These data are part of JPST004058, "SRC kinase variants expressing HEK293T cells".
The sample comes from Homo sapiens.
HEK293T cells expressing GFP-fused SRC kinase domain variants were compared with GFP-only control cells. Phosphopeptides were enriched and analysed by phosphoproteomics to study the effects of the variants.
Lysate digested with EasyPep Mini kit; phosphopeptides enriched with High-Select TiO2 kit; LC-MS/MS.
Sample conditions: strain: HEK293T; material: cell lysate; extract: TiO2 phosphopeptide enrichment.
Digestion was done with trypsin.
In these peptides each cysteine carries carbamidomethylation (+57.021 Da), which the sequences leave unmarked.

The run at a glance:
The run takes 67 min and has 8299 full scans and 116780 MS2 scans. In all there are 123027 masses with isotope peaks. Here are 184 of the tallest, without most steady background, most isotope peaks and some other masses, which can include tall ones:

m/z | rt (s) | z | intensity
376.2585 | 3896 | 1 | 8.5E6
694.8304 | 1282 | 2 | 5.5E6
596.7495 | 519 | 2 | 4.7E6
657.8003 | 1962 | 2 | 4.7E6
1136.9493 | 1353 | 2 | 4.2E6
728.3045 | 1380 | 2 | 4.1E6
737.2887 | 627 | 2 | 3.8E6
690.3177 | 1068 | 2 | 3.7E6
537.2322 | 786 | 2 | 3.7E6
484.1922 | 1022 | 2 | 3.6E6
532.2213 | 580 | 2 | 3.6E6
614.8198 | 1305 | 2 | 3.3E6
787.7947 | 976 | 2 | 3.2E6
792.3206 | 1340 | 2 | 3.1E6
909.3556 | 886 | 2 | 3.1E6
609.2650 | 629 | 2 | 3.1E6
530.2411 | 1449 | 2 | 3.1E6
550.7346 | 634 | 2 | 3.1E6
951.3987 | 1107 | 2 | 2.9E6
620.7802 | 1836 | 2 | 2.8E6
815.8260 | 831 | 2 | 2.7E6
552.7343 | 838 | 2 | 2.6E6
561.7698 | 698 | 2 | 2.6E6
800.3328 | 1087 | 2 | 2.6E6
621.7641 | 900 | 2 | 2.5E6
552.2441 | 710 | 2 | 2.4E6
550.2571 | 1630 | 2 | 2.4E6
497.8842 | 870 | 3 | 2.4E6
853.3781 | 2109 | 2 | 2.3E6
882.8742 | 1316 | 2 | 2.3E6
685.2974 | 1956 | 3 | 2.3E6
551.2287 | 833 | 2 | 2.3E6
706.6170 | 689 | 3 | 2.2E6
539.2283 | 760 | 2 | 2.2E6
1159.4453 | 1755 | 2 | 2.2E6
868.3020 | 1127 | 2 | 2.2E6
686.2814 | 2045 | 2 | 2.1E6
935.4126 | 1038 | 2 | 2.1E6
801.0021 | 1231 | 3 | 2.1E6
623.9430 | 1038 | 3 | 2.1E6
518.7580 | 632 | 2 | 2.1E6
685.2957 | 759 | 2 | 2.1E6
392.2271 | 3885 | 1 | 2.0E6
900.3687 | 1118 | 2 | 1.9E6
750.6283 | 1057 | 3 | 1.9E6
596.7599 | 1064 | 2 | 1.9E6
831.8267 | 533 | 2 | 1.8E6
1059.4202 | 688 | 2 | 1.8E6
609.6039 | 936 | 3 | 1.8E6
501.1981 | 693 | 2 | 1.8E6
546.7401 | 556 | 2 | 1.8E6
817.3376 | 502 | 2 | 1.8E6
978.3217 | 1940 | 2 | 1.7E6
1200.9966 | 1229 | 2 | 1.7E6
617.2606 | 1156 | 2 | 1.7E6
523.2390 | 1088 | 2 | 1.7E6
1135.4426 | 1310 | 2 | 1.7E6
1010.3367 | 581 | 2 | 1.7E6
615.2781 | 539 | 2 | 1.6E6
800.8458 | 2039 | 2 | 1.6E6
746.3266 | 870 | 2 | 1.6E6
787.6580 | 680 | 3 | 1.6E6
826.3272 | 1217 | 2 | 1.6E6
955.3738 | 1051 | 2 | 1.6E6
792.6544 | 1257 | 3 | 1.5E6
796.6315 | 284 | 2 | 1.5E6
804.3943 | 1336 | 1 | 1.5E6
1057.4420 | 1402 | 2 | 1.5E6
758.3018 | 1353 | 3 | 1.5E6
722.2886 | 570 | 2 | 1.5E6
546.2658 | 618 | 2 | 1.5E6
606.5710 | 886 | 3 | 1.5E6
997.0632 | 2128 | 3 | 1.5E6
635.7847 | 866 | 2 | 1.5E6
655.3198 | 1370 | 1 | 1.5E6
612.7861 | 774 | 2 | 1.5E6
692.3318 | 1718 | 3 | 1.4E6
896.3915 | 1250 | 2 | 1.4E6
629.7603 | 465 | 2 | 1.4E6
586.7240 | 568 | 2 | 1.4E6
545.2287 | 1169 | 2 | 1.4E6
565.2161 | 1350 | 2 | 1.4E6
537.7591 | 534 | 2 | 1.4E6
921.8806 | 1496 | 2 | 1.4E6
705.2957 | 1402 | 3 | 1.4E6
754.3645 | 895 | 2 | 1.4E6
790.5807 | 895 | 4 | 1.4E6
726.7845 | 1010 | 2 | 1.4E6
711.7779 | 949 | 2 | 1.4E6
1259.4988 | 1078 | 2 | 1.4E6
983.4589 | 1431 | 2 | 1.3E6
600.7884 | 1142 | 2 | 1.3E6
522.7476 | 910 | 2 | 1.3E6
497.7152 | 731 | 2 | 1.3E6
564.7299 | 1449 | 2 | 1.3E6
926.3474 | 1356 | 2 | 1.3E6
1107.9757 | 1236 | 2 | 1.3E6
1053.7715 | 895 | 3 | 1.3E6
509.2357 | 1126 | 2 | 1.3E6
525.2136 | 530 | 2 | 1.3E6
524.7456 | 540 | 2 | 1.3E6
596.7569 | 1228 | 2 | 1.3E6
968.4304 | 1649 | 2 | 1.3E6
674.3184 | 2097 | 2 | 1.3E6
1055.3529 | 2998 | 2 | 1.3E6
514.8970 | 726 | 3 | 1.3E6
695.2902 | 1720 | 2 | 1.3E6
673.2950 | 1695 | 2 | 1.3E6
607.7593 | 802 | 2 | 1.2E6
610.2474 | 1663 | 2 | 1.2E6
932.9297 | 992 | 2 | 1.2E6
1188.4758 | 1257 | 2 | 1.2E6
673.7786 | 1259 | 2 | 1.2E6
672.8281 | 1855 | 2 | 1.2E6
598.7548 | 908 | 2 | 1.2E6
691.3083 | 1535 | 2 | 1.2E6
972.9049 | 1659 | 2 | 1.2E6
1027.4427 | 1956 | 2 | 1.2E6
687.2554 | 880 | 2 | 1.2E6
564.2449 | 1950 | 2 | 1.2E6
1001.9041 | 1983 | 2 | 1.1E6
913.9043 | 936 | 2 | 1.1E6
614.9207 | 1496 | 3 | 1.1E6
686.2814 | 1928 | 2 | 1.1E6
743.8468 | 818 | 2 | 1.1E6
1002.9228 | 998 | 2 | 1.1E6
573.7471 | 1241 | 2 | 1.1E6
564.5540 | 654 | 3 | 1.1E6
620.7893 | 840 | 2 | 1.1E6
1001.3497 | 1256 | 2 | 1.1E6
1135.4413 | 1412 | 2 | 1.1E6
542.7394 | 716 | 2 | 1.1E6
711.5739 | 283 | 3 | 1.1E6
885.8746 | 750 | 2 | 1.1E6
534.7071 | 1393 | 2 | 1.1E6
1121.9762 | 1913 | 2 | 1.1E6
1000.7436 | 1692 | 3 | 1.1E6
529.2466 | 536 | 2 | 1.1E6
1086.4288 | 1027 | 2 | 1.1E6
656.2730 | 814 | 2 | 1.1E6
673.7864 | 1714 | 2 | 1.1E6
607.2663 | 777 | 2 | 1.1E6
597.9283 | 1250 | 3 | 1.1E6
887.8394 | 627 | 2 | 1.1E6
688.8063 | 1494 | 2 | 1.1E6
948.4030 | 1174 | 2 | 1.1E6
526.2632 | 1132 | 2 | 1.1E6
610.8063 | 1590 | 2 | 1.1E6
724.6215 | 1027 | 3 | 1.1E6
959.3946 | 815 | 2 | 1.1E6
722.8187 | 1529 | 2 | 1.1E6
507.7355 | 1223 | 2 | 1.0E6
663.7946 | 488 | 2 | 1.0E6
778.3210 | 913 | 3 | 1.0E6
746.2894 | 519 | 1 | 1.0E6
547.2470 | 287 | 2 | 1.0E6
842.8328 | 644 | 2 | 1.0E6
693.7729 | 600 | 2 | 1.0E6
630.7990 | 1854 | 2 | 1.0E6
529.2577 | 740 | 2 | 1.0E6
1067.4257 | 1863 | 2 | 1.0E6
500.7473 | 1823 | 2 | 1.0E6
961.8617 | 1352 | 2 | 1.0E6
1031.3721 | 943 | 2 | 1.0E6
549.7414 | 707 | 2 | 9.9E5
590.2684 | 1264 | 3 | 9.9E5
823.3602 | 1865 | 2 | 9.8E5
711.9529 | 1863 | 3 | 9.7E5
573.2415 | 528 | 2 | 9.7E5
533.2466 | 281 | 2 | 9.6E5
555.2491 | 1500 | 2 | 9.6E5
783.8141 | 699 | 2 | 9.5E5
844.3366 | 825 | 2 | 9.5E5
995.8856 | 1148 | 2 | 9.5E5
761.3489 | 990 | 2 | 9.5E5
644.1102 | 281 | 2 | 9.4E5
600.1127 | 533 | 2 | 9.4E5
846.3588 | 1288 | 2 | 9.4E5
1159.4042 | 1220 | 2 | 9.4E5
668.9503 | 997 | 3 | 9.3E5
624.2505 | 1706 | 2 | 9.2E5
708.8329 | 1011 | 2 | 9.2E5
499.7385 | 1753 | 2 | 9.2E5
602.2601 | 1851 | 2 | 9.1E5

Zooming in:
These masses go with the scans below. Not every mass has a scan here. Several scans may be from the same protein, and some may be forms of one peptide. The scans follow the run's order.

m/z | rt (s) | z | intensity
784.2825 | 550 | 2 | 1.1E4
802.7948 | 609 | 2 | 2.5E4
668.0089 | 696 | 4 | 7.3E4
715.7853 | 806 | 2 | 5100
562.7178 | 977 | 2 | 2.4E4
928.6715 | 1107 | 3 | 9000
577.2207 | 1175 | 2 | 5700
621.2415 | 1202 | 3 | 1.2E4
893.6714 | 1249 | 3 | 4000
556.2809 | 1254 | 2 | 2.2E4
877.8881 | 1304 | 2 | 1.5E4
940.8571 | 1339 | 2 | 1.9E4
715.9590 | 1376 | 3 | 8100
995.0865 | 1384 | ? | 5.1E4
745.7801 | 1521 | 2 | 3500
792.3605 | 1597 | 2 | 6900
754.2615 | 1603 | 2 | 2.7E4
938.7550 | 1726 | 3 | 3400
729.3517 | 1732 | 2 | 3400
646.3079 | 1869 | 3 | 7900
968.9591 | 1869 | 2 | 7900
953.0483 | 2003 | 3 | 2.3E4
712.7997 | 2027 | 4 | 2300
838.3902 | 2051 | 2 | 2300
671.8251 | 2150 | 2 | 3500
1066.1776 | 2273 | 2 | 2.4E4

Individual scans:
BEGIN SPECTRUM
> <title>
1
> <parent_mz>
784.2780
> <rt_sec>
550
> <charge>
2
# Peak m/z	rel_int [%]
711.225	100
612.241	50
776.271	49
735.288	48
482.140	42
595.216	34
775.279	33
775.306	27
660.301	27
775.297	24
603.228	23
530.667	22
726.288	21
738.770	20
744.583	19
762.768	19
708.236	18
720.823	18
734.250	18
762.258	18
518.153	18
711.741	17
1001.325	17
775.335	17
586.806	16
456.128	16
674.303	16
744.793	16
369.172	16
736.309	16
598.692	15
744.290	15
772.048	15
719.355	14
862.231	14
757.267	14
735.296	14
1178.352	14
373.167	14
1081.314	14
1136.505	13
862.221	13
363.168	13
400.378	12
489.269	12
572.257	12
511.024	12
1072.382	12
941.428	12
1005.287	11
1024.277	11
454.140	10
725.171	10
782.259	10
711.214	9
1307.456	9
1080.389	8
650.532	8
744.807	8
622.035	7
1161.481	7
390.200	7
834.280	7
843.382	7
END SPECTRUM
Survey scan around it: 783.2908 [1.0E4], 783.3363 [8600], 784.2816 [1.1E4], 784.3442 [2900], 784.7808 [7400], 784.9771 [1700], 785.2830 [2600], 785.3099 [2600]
Identified fragments: 390.200 y3 +QDK; 489.269 y4 +V; 843.382 y7 +HCG; 612.241 y9^2 +HY(ph); 482.140 b3 +TY(ph)H; 725.171 b4 +Y(ph); 862.231 b5 +H; 1178.352 b8 +CGV; 711.225 b10^2 +QD; 373.167 y3-NH3; 603.228 y9-H2O^2; 454.140 a3; 735.288 p-H3PO4^2; 775.279 p-H2O^2; 518.153 int(HY(ph)H)
Interpretation: TY(ph)HY(ph)HCGVQDK (98%)

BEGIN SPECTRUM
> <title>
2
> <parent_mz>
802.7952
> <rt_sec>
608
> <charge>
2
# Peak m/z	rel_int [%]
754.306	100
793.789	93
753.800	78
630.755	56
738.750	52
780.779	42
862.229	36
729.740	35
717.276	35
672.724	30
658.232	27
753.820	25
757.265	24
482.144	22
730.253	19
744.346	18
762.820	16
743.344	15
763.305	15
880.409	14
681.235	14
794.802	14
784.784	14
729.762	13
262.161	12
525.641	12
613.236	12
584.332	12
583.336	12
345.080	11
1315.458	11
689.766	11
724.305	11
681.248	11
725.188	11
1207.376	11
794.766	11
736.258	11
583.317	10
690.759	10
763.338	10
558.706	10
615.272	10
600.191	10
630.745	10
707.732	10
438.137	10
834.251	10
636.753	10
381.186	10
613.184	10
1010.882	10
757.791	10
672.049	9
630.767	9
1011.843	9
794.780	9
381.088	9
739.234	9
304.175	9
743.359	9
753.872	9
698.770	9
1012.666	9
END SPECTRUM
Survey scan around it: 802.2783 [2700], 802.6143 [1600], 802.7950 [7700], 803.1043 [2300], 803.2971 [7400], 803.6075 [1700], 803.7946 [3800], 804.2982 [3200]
Identified fragments: 583.317 y5; 743.344 y6 +C; 880.409 y7 +H; 630.755 y9^2 +HY(ph); 345.080 b2 +TY(ph); 482.144 b3 +H; 862.229 b5 +Y(ph)H; 729.740 b10^2; 381.186 y3-H2O; 753.800 p-H3PO4^2; 793.789 p-H2O^2; 754.306 p-H3PO4^2 13C
Interpretation: TY(ph)HY(ph)HCALHDK (95%); alternatively T(ph)YHY(ph)HCALHDK (5%)
Localization is not certain.

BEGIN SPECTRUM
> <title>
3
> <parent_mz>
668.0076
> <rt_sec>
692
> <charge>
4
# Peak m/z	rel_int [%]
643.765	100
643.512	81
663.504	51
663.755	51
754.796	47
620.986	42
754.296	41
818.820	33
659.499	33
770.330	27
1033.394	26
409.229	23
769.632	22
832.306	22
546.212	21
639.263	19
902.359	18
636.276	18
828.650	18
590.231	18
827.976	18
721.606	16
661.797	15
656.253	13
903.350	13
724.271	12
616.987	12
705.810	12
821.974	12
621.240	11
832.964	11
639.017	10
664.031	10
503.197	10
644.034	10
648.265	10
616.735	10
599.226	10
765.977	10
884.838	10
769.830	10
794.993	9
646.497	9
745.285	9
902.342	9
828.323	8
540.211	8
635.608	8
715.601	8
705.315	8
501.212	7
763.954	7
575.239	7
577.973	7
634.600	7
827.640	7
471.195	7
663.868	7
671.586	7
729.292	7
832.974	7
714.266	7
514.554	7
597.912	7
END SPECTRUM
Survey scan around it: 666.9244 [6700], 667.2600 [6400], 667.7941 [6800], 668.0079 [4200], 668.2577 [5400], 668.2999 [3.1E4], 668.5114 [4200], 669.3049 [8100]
Identified fragments: 409.229 y3 +PHR; 754.296 y11^2; 503.197 y11^3; 818.820 y12^2 +E; 546.212 y12^3; 769.632 y18^3; 599.226 y19^4 +S; 827.640 y20^3 +S; 620.986 y20^4; 902.342 b9; 1033.394 b10 +M; 832.306 b21^3; 661.797 y10-H3PO4^2; 705.315 y11-H3PO4^2; 745.285 y11-H2O^2; 769.830 y12-H3PO4^2; 643.512 p-H3PO4^4; 663.504 p-H2O^4; 663.755 p-NH3^4; 621.240 y20^4 13C; 643.765 p-H3PO4^4 13C; 754.796 y11^2 13C; 827.976 y20^3 13C
Interpretation: STSSHGTDEMESSSY(ph)RDRS(ph)PHR (40%); alternatively STSSHGTDEMESSS(ph)YRDRS(ph)PHR (15%); alternatively STSSHGTDEMESSS(ph)Y(ph)RDRSPHR (10%); alternatively STSSHGTDEMESS(ph)SYRDRS(ph)PHR (10%); alternatively none of these (25%)
Localization is not certain.

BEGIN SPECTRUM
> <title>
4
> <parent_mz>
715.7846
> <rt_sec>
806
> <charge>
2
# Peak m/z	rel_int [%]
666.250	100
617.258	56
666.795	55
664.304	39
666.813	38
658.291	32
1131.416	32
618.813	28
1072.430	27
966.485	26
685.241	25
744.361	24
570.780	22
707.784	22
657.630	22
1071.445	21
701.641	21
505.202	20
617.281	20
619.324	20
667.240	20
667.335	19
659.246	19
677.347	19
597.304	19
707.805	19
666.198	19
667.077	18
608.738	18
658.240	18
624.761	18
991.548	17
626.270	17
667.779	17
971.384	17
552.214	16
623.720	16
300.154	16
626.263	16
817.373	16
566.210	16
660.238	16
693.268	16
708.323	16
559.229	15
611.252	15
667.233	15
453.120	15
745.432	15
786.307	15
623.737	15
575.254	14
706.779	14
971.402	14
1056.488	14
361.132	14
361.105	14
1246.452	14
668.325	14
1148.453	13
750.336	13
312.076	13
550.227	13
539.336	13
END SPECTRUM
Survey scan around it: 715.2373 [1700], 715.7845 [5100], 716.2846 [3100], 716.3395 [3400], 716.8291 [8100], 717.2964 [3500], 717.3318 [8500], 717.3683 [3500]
Identified fragments: 971.384 y8; 1131.416 y9 +C; 566.210 y9^2; 1246.452 y10 +D; 623.720 y10^2; 659.246 y11^2 +A; 300.154 b3 +LAD; 744.361 y7-H3PO4; 1148.453 y10-H3PO4; 786.307 b7-H3PO4; 1071.445 b10-H3PO4; 666.795 p-H3PO4^2; 706.779 p-H2O^2
Interpretation: LADCEQS(ph)PTSSR (80%); alternatively LADCEQSPTSS(ph)R (5%); alternatively LADCEQSPTS(ph)SR (5%); alternatively LADCEQSPT(ph)SSR (5%)
Localization is not certain.

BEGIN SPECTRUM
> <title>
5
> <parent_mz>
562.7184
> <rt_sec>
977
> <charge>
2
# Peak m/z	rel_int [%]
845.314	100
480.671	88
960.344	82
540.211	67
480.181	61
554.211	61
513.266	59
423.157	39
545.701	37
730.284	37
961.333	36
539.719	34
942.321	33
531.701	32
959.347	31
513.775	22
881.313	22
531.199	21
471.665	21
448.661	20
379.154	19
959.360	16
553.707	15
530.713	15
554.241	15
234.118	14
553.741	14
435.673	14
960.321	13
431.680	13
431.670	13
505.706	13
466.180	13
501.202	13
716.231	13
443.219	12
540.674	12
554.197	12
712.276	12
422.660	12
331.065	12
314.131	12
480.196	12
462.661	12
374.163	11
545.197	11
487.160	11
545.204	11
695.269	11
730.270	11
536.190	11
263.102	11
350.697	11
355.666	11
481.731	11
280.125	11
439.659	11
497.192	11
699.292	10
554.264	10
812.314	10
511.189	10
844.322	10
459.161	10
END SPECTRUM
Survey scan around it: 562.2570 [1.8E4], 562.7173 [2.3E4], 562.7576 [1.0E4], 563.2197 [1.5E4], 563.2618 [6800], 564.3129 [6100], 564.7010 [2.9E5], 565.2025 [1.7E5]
Identified fragments: 280.125 y2 +NF; 881.313 y6; 730.284 b5; 845.314 b6 +D; 423.157 b6^2; 959.347 b7 +N; 480.181 b7^2; 263.102 y2-NH3; 712.276 b5-H2O; 942.321 b7-NH3; 471.665 b7-NH3^2; 553.707 p-H2O^2; 554.211 p-NH3^2; 487.160 int(KDY(ph))
Interpretation: DKKDY(ph)DNF (95%)

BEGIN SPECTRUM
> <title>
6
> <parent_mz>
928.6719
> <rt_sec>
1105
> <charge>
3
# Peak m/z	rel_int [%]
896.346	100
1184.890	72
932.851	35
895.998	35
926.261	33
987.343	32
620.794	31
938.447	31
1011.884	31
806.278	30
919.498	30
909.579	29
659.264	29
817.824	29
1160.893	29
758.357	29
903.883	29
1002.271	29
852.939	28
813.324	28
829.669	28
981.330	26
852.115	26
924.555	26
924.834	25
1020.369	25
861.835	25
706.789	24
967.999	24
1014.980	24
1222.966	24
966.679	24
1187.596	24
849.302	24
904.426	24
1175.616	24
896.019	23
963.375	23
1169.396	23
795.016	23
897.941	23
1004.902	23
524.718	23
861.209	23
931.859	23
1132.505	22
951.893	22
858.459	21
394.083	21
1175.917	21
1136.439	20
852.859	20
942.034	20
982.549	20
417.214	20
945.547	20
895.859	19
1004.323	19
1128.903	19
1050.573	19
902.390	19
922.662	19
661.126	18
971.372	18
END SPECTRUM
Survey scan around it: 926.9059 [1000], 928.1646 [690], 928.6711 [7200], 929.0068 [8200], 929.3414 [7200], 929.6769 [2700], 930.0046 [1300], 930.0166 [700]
Identified fragments: 659.264 b5; 987.343 b16^2; 1184.890 b19^2 +S(ph)EV; 524.718 y10-H3PO4^2; 1136.439 y20-H3PO4^2; 896.019 p-H3PO4^3; 922.662 p-H2O^3
Interpretation: REEDEPEERS(ph)GDET(ph)PGS(ph)EVPGDK (35%); alternatively none of these (65%)

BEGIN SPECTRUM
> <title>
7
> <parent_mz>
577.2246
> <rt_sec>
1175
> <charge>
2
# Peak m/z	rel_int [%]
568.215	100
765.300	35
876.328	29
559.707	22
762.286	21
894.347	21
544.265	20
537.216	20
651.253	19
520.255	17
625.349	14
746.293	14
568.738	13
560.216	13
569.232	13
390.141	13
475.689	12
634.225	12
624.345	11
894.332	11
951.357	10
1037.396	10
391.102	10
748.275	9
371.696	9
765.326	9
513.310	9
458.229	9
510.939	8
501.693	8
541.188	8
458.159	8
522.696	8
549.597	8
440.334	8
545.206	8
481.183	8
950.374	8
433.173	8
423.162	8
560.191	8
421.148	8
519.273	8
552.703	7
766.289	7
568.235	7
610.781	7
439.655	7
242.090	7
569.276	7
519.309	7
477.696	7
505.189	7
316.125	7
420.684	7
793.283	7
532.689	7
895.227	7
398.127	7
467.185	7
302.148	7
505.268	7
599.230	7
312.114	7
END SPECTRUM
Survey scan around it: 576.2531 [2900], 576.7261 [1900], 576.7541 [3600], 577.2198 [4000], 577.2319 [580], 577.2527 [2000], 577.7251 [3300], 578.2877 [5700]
Identified fragments: 390.141 y2 +Y(ph)K; 537.216 y3 +F; 651.253 y4 +N; 765.300 y5 +N; 894.332 y6 +E; 634.225 y4-NH3; 748.275 y5-NH3; 876.328 y6-H2O; 599.230 b5-H2O; 746.293 b6-H2O; 568.215 p-H2O^2
Interpretation: QMENNFY(ph)K (99%)

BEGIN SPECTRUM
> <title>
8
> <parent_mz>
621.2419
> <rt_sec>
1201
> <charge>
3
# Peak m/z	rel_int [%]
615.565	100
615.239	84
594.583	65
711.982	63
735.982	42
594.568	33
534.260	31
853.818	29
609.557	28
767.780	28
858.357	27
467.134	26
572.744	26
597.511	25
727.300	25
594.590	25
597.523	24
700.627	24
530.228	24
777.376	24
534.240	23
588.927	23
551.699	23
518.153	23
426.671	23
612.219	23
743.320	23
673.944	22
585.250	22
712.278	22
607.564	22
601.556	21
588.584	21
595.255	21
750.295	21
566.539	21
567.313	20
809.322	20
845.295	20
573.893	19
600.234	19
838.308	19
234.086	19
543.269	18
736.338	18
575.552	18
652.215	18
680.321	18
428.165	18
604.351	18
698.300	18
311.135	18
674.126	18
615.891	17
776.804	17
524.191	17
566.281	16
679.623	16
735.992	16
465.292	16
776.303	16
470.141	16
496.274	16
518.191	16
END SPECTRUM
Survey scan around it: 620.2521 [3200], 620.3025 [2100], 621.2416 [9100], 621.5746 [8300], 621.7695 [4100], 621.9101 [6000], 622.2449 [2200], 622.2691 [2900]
Identified fragments: 612.219 y7^2; 776.303 y10^2 +GRD; 311.135 b2 +FY; 767.780 y10-NH3^2; 588.584 p-H3PO4^3; 615.239 p-H2O^3; 615.565 p-NH3^3; 776.804 y10^2 13C
Interpretation: FYGRDY(ph)EY(ph)NRYR (30%); alternatively FYGRDY(ph)EYNRY(ph)R (20%); alternatively FYGRDYEY(ph)NRY(ph)R (10%); alternatively none of these (40%)
Localization is not certain.

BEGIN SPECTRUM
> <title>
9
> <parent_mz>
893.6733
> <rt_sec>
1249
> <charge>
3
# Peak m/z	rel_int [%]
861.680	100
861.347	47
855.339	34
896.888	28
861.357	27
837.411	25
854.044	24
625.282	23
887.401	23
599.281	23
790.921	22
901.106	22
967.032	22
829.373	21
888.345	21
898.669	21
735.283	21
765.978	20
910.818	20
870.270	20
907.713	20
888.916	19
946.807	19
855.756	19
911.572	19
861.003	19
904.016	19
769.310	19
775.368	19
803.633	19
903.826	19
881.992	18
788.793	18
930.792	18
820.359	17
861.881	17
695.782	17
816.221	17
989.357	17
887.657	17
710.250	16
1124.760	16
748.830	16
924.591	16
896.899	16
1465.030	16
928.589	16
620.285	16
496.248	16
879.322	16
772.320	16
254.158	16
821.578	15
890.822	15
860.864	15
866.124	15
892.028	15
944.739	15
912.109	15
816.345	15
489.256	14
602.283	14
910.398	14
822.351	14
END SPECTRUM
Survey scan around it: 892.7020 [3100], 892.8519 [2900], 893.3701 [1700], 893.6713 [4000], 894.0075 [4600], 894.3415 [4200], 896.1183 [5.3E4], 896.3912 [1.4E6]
Identified fragments: no assignments
Interpretation: none found

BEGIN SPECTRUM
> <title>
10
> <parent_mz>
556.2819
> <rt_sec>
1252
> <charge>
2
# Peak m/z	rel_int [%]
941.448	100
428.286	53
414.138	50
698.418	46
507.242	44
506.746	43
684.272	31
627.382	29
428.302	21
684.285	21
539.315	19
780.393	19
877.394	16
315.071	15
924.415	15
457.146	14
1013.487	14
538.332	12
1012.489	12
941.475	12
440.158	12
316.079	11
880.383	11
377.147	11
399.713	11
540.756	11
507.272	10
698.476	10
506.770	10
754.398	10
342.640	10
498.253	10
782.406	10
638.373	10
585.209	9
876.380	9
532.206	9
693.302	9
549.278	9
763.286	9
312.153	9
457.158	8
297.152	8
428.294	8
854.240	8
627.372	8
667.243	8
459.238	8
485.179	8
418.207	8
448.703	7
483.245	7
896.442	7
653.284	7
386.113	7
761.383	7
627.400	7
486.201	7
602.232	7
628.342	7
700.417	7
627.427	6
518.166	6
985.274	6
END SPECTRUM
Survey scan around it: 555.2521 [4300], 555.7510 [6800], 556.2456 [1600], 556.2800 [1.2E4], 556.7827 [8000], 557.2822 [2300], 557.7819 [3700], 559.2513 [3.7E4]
Identified fragments: 428.286 y4; 627.382 y6 +AQ; 698.418 y7 +A; 941.448 y8 +Y(ph); 1012.489 y9 +A; 506.746 y9^2; 414.138 b3 +VAY(ph); 485.179 b4 +A; 684.272 b6 +AQ; 539.315 y5-NH3; 924.415 y8-NH3; 667.243 b6-NH3; 315.071 int(AY(ph)); 386.113 int(AY(ph)A); 457.146 int(AY(ph)AA); 1013.487 y9 13C
Interpretation: VAY(ph)AAQPALK (99%)

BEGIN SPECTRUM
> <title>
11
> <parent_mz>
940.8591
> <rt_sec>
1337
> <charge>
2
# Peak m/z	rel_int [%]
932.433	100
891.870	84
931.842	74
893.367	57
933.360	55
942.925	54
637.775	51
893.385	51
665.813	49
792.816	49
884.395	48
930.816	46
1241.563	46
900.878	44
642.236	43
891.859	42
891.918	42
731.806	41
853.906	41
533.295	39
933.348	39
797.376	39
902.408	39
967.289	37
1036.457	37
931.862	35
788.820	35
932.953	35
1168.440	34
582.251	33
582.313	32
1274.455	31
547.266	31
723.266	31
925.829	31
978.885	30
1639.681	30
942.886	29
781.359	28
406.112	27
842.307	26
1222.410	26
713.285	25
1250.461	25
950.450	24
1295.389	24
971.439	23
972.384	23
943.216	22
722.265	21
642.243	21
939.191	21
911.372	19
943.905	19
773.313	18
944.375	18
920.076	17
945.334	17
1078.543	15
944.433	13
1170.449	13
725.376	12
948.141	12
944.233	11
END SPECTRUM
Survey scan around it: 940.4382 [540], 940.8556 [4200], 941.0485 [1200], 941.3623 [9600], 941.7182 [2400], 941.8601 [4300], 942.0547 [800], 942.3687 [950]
Identified fragments: 642.243 y4; 713.285 y5 +A; 637.775 y9^2; 1168.440 b8; 891.870 p-H3PO4^2; 931.842 p-H2O^2
Interpretation: AY(ph)YEFREEAY(ph)HSR (55%); alternatively AYY(ph)EFREEAY(ph)HSR (15%); alternatively AY(ph)YEFREEAYHS(ph)R (10%); alternatively none of these (20%)
Localization is not certain.

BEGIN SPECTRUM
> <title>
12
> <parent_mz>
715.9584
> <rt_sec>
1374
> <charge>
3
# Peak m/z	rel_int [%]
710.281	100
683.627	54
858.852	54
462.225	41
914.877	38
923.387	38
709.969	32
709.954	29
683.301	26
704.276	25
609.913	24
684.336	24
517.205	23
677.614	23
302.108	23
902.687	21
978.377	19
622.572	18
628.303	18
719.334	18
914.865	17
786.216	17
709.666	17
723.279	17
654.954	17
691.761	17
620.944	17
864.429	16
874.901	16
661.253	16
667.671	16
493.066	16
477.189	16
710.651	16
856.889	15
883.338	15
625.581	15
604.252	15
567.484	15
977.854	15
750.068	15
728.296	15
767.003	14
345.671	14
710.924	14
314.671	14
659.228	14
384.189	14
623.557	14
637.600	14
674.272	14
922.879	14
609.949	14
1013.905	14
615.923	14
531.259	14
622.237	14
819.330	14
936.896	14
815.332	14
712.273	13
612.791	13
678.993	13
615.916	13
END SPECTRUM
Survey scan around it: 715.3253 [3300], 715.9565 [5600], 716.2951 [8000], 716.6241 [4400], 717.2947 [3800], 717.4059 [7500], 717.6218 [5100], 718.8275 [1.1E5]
Identified fragments: 462.225 y7^2; 815.332 y11^2; 858.852 y12^2 +S; 922.879 y13^2 +Q; 677.614 y14^3 +W; 517.205 b4; 977.854 b14-NH3^2; 683.301 p-H3PO4^3; 709.954 p-H2O^3; 710.281 p-NH3^3
Interpretation: DWQSYY(ph)YHHPQDRDR (50%); alternatively DWQSYYY(ph)HHPQDRDR (20%); alternatively DWQSY(ph)YYHHPQDRDR (20%)
Localization is not certain.

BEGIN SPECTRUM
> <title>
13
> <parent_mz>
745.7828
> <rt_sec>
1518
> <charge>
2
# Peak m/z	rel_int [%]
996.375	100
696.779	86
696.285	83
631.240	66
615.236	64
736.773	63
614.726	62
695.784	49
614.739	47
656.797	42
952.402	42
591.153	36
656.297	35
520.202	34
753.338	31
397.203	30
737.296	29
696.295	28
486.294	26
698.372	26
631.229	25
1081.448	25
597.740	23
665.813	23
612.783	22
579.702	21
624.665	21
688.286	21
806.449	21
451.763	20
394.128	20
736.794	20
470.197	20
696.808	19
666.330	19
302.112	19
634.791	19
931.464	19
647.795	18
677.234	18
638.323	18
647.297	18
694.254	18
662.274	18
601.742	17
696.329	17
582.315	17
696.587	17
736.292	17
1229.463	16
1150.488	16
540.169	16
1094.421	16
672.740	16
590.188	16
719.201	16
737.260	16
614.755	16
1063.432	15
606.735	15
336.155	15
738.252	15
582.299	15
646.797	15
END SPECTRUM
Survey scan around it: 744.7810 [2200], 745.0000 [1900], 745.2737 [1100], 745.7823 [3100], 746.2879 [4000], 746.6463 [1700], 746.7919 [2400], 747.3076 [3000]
Identified fragments: 397.203 y3 +YSK; 638.323 y6 +GPS; 753.338 y7 +D; 996.375 y8 +Y(ph); 614.739 y10^2 +TM; 336.155 a3; 736.773 p-H2O^2; 737.260 p-NH3^2; 615.236 y10^2 13C
Interpretation: FDTMY(ph)DGPSYSK (90%)

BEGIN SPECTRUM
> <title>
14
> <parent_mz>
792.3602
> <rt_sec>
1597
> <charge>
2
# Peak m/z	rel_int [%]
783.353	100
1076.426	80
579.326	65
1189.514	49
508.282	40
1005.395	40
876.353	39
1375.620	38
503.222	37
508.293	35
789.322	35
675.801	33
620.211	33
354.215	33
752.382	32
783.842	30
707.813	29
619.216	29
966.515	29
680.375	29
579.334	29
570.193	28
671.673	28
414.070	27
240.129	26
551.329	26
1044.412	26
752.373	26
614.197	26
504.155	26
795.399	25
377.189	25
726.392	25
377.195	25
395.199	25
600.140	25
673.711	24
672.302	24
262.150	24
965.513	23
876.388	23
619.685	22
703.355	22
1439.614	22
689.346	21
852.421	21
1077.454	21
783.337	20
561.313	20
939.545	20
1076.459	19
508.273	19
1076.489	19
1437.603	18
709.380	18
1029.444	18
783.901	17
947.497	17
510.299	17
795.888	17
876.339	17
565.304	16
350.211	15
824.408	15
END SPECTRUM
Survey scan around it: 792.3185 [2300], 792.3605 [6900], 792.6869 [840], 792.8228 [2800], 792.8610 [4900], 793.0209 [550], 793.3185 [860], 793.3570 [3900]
Identified fragments: 619.216 y4; 789.322 y6 +GI; 876.353 y7 +S; 1005.395 y8 +E; 1076.426 y9 +A; 1189.514 y10 +L; 1375.620 y12 +SV; 395.199 b4; 508.282 b5 +L; 579.326 b6 +A; 795.399 b8 +ES; 852.421 b9 +G; 965.513 b10 +I; 1437.603 b13 +NY(ph)D; 377.195 b4-H2O; 561.313 b6-H2O; 947.497 b10-H2O; 551.329 a6; 783.353 p-H2O^2; 783.842 p-NH3^2
Interpretation: HASVLAESGINY(ph)DK (99%)

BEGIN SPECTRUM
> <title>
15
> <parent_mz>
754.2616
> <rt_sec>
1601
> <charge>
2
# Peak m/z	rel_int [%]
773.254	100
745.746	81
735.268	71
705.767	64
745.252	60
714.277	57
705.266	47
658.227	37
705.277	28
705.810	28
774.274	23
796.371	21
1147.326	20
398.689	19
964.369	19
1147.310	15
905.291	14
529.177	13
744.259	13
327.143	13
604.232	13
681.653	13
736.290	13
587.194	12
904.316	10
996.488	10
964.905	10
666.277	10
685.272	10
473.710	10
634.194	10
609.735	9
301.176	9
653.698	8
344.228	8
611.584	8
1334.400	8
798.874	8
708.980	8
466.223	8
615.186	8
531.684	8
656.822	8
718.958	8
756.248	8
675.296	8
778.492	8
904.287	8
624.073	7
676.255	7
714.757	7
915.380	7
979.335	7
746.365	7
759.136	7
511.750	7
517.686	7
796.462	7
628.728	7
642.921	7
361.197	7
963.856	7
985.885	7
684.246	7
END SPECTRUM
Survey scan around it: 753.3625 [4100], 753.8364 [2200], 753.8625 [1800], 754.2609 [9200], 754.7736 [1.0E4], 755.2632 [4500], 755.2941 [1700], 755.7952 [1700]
Identified fragments: 361.197 y2 +WR; 604.232 y3 +Y(ph); 735.268 y4 +M; 979.335 y6 +ED; 529.177 b3 +RY(ph)E; 658.227 b4 +E; 773.254 b5 +D; 904.287 b6 +M; 1147.326 b7 +Y(ph); 587.194 y3-NH3; 1334.400 y8-NH3; 705.266 p-H3PO4^2; 745.252 p-H2O^2; 745.746 p-NH3^2; 705.767 p-H3PO4^2 13C
Interpretation: RY(ph)EEDMY(ph)WR (99%)

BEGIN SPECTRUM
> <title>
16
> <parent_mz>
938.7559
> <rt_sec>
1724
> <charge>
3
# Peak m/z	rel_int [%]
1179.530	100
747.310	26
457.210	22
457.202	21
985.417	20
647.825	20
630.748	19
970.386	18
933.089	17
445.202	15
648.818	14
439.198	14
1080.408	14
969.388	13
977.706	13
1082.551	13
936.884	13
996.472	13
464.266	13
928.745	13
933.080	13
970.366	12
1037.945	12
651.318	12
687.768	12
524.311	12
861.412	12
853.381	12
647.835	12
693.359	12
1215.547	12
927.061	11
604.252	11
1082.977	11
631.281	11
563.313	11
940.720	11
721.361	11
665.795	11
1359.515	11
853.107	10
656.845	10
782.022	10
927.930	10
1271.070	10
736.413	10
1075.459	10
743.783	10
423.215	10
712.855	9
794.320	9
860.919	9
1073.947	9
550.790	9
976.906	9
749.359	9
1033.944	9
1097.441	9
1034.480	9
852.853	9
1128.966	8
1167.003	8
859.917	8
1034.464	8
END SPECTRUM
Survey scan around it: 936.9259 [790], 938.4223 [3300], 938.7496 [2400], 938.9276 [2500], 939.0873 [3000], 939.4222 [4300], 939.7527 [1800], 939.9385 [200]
Identified fragments: 604.252 y4; 969.388 y7 +DSY; 1097.441 y8 +Q; 630.748 y9^2 +Y; 687.768 y10^2 +N; 852.853 y13^2 +TTQ; 936.884 y15^2 +PA; 985.417 y16^2 +P; 1033.944 y17^2 +P; 1179.530 y20^2 +PPP; 853.381 y22^3 +EA; 457.202 b4; 651.318 b6 +PP; 1080.408 y8-NH3; 976.906 y16-NH3^2; 1073.947 y18-NH3^2; 1271.070 y22-NH3^2; 439.198 b4-H2O; 933.080 p-NH3^3; 445.202 int(TTQN)
Interpretation: QQEAPPPPPPATTQNYQDSYSY(ph)VR (75%); alternatively QQEAPPPPPPATTQNYQDSY(ph)SYVR (10%)
Localization is not certain.

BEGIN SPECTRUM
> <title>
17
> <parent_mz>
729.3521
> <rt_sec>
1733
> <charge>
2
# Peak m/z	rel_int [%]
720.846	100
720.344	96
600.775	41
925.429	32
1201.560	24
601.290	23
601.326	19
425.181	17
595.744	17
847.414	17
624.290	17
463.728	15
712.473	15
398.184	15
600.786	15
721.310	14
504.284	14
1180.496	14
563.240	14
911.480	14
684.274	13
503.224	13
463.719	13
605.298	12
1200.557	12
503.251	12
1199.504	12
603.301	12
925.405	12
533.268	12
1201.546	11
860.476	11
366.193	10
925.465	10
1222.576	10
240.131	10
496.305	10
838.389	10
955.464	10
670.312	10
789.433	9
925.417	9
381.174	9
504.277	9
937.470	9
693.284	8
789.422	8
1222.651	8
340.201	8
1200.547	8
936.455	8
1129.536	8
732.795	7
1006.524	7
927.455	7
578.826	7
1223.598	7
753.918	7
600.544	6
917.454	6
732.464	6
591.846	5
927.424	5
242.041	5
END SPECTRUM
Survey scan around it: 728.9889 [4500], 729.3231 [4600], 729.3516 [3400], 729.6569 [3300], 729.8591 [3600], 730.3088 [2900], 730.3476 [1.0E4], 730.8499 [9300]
Identified fragments: 503.224 y3 +Y(ph)LK; 917.454 y7; 1200.557 y10 +PDA; 600.786 y10^2; 670.312 b6; 955.464 b9 +SVV; 240.131 b2-H2O; 838.389 b8-H2O; 937.470 b9-H2O; 1180.496 b10-H2O; 720.344 p-H2O^2; 720.846 p-NH3^2
Interpretation: EKPDAESVVY(ph)LK (90%)

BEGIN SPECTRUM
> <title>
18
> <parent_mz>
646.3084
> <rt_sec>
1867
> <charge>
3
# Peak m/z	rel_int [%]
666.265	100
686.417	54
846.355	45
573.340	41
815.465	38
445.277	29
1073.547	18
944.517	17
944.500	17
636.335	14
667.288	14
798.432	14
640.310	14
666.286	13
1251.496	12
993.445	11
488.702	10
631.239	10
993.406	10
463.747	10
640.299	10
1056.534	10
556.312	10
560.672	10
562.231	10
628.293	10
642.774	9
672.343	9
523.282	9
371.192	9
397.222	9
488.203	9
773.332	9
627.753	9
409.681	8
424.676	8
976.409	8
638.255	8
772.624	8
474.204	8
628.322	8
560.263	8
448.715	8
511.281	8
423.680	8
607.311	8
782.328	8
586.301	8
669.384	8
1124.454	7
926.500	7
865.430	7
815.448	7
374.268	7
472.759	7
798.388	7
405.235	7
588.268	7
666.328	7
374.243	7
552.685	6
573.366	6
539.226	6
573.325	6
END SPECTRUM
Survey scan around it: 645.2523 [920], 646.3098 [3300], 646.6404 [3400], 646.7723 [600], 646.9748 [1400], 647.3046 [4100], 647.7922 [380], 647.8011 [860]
Identified fragments: 374.243 y3 +VQK; 445.277 y4 +A; 573.340 y5 +Q; 686.417 y6 +L; 815.465 y7 +E; 944.500 y8 +E; 472.759 y8^2; 1073.547 y9 +E; 636.335 y11^2 +PT; 666.265 b5; 993.406 b8 +PTE; 1251.496 b10 +EE; 782.328 b13^2 +LQA; 556.312 y5-NH3; 669.384 y6-NH3; 798.432 y7-NH3; 926.500 y8-H2O; 463.747 y8-H2O^2; 1056.534 y9-NH3; 846.355 b7-H2O; 423.680 b7-H2O^2; 488.203 b8-H2O^2; 773.332 b13-H2O^2; 640.299 p-H2O^3; 371.192 int(ELQ); 488.702 b8-H2O^2 13C
Interpretation: HATIY(ph)PTEEELQAVQK (98%)

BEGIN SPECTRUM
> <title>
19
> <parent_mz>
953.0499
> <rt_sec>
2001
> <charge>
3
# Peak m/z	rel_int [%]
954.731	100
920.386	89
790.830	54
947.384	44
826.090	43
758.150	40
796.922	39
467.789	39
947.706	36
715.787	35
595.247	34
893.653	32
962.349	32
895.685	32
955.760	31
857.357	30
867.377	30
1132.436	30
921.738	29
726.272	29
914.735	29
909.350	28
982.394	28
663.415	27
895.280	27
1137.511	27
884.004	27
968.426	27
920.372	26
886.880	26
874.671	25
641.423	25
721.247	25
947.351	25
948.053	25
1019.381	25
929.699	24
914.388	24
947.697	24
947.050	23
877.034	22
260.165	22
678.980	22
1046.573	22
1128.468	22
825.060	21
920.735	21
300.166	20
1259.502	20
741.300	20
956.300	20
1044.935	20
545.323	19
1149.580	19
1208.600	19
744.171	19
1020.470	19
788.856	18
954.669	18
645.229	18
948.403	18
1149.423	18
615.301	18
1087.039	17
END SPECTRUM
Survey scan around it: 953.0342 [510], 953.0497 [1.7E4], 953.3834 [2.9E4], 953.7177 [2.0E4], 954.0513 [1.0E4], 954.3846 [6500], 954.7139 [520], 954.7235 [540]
Identified fragments: 595.247 y5; 790.830 y13^2; 1019.381 b9; 948.403 y8-H2O; 1020.470 y18-H3PO4^2; 920.386 p-H3PO4^3; 947.050 p-H2O^3; 947.384 p-NH3^3
Interpretation: T(ph)AHNSEADLEESFNEHELEPSS(ph)PK (35%); alternatively T(ph)AHNSEADLEESFNEHELEPS(ph)SPK (15%); alternatively TAHNS(ph)EADLEESFNEHELEPSS(ph)PK (5%); alternatively none of these (45%)
Localization is not certain.

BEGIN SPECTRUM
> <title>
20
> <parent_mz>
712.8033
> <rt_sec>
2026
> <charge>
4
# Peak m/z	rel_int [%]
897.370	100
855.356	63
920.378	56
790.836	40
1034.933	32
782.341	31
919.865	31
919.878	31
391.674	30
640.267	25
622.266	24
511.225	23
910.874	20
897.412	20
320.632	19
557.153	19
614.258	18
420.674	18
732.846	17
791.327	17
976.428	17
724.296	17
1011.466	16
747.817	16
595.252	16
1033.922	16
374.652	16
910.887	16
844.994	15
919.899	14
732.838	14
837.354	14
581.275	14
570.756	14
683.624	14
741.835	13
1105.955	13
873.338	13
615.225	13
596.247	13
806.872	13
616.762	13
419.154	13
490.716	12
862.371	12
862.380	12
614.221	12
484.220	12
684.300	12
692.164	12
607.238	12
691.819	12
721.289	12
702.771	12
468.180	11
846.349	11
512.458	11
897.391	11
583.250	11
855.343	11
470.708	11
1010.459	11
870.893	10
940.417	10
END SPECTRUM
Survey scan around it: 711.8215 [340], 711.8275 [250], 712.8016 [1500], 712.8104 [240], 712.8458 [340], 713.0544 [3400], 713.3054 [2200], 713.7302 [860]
Identified fragments: 595.252 y5; 724.296 y6 +E; 616.762 y10^2; 790.836 y13^2 +SFN; 855.356 y14^2 +E; 919.878 y15^2 +E; 976.428 y16^2 +L; 1033.922 y17^2 +D; 511.225 b5; 640.267 b6 +E; 320.632 b6^2; 782.341 b8 +AA; 391.674 b8^2; 897.370 b9 +D; 1010.459 b10 +L; 741.835 y13-H3PO4^2; 846.349 y14-H2O^2; 870.893 y15-H3PO4^2; 910.874 y15-H2O^2; 622.266 b6-H2O; 468.180 int(HNSE); 920.378 y15^2 13C
Interpretation: TAHNSEAADLEESFNEHELEPSS(ph)PK (70%); alternatively TAHNSEAADLEESFNEHELEPS(ph)SPK (20%)
Localization is not certain.

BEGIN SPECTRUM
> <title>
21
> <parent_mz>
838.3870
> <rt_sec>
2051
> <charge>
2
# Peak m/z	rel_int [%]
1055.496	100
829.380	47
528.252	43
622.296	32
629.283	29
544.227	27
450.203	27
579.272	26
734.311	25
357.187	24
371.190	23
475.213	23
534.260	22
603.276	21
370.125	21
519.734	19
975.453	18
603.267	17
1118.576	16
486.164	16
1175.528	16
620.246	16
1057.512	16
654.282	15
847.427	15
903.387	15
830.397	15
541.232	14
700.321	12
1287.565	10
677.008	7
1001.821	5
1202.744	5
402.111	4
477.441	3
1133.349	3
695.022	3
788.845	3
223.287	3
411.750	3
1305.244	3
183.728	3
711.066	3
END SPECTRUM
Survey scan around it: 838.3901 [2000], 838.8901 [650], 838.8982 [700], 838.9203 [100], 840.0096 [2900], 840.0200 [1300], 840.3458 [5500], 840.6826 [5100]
Identified fragments: 620.246 y4; 975.453 y7 +ELL; 1175.528 y9 +EA; 371.190 b3 +LEQ; 629.283 b5 +EE; 700.321 b6 +A; 579.272 y9-H2O^2; 1287.565 y10-NH3; 829.380 p-NH3^2
Interpretation: LEQEEAELLTY(ph)TR via the M+1 peak (25%); alternatively none of these (75%)

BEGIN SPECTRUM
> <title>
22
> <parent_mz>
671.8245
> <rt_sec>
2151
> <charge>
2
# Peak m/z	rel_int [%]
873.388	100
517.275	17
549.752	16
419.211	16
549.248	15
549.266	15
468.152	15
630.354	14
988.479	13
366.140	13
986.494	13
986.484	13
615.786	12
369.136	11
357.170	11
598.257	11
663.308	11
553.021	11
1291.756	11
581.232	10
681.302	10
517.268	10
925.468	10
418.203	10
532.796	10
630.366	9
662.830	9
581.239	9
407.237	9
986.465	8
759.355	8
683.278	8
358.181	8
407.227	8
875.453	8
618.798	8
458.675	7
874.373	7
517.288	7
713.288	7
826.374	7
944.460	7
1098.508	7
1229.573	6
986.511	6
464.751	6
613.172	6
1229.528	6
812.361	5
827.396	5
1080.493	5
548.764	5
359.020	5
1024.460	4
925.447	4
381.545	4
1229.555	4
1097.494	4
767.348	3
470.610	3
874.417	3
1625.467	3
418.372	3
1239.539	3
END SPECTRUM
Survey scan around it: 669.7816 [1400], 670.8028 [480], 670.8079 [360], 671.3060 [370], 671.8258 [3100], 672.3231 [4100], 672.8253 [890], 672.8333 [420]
Identified fragments: 418.203 y3 +NER; 517.275 y4 +V; 630.354 y5 +L; 873.388 y6 +Y(ph); 986.465 y7 +I; 1229.555 y9 +DQ; 357.170 b3 +LDQ; 713.288 b5 +IY(ph); 826.374 b6 +L; 925.447 b7 +V; 1097.494 y8-NH3; 548.764 y8-H2O^2; 549.248 y8-NH3^2; 663.308 p-NH3^2; 598.257 int(QIY(ph)L); 549.752 y8-NH3^2 13C
Interpretation: LDQIY(ph)LVNER (99%)

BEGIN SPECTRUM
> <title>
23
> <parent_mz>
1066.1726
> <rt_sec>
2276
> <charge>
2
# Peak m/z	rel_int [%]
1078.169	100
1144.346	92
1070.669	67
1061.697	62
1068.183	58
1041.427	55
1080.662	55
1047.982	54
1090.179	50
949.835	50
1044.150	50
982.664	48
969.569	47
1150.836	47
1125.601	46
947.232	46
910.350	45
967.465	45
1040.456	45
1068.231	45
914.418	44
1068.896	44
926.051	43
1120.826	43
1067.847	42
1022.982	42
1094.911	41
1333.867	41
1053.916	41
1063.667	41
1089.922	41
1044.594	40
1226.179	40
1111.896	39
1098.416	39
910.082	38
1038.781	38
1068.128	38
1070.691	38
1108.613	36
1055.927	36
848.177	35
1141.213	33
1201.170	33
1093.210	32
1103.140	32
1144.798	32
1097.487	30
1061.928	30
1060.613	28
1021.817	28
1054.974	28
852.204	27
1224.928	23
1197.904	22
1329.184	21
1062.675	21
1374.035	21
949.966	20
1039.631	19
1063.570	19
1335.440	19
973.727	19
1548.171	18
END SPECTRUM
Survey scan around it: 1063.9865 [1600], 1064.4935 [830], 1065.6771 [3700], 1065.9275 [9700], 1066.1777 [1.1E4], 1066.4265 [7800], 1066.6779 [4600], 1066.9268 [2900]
Identified fragments: no assignments
Interpretation: not identified

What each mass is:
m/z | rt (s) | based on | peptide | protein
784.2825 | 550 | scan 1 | TY(ph)HY(ph)HCGVQDK | PHF6
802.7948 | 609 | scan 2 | TY(ph)HY(ph)HCALHDK (site uncertain) | PHF6
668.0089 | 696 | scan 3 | STSSHGTDEMESSSY(ph)RDRS(ph)PHR (only a guess) | PHF6, if the peptide is right
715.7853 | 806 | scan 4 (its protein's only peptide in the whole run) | LADCEQS(ph)PTSSR (site uncertain) | CELSR1 (rests on one peptide)
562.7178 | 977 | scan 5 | DKKDY(ph)DNF | ZFR
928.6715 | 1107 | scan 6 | REEDEPEERS(ph)GDET(ph)PGS(ph)EVPGDK (only a guess) | HNRNPUL2, if the peptide is right
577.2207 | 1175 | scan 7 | QMENNFY(ph)K | ERCC6
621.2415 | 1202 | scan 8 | FYGRDY(ph)EY(ph)NRYR (only a guess) | HNRNPUL2, if the peptide is right
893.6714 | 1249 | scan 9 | unassigned | -
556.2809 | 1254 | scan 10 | VAY(ph)AAQPALK | EP400
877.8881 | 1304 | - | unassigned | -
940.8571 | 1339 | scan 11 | AY(ph)YEFREEAY(ph)HSR (site uncertain) | HNRNPUL2
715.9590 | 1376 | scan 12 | DWQSYY(ph)YHHPQDRDR (site uncertain) | HNRNPUL2
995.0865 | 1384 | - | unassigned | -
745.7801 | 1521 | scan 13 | FDTMY(ph)DGPSYSK | PPP1R9A
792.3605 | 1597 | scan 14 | HASVLAESGINY(ph)DK | EP400
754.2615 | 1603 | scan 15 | RY(ph)EEDMY(ph)WR | ZFR
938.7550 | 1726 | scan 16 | QQEAPPPPPPATTQNYQDSYSY(ph)VR (site uncertain) | ZFR
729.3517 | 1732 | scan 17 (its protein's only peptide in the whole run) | EKPDAESVVY(ph)LK | SALL4 (rests on one peptide)
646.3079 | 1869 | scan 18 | HATIY(ph)PTEEELQAVQK | ZFR
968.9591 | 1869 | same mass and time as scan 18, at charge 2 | HATIY(ph)PTEEELQAVQK | ZFR
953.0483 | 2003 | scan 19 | T(ph)AHNSEADLEESFNEHELEPSS(ph)PK (only a guess) | PHF6, if the peptide is right
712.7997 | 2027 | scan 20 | TAHNSEAADLEESFNEHELEPSS(ph)PK (site uncertain) | a variant or close relative of PHF6
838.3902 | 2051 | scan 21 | LEQEEAELLTY(ph)TR via the M+1 peak (only a guess) | EP400, if the peptide is right
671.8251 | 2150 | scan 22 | LDQIY(ph)LVNER | EP400
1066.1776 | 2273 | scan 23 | unassigned | -

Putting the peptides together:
- Scans 1, 2 and 20: 3 peptides of PHD finger protein 6 (PHF6, Q8IWS0) or of its close relatives. Scans 3 and 19 may belong here too.
- Scans 5, 15, 16 and 18: 4 peptides of Zinc finger RNA-binding protein (ZFR, Q96KR1). These scans cover residues 124-147, 661-669, 731-746 and 1067-1074 of its 1074 residues.
- Scans 10, 14 and 22: 3 peptides of E1A-binding protein p400 (EP400, Q96L91). These scans cover residues 1750-1759, 2494-2507 and 3009-3018 of its 3159 residues. Scan 21 may belong here too.
- Scans 11 and 12: 2 peptides of Heterogeneous nuclear ribonucleoprotein U-like protein 2 (HNRNPUL2, Q1KMD3). These scans cover residues 213-225 and 721-735 of its 747 residues. Scans 6 and 8 may belong here too.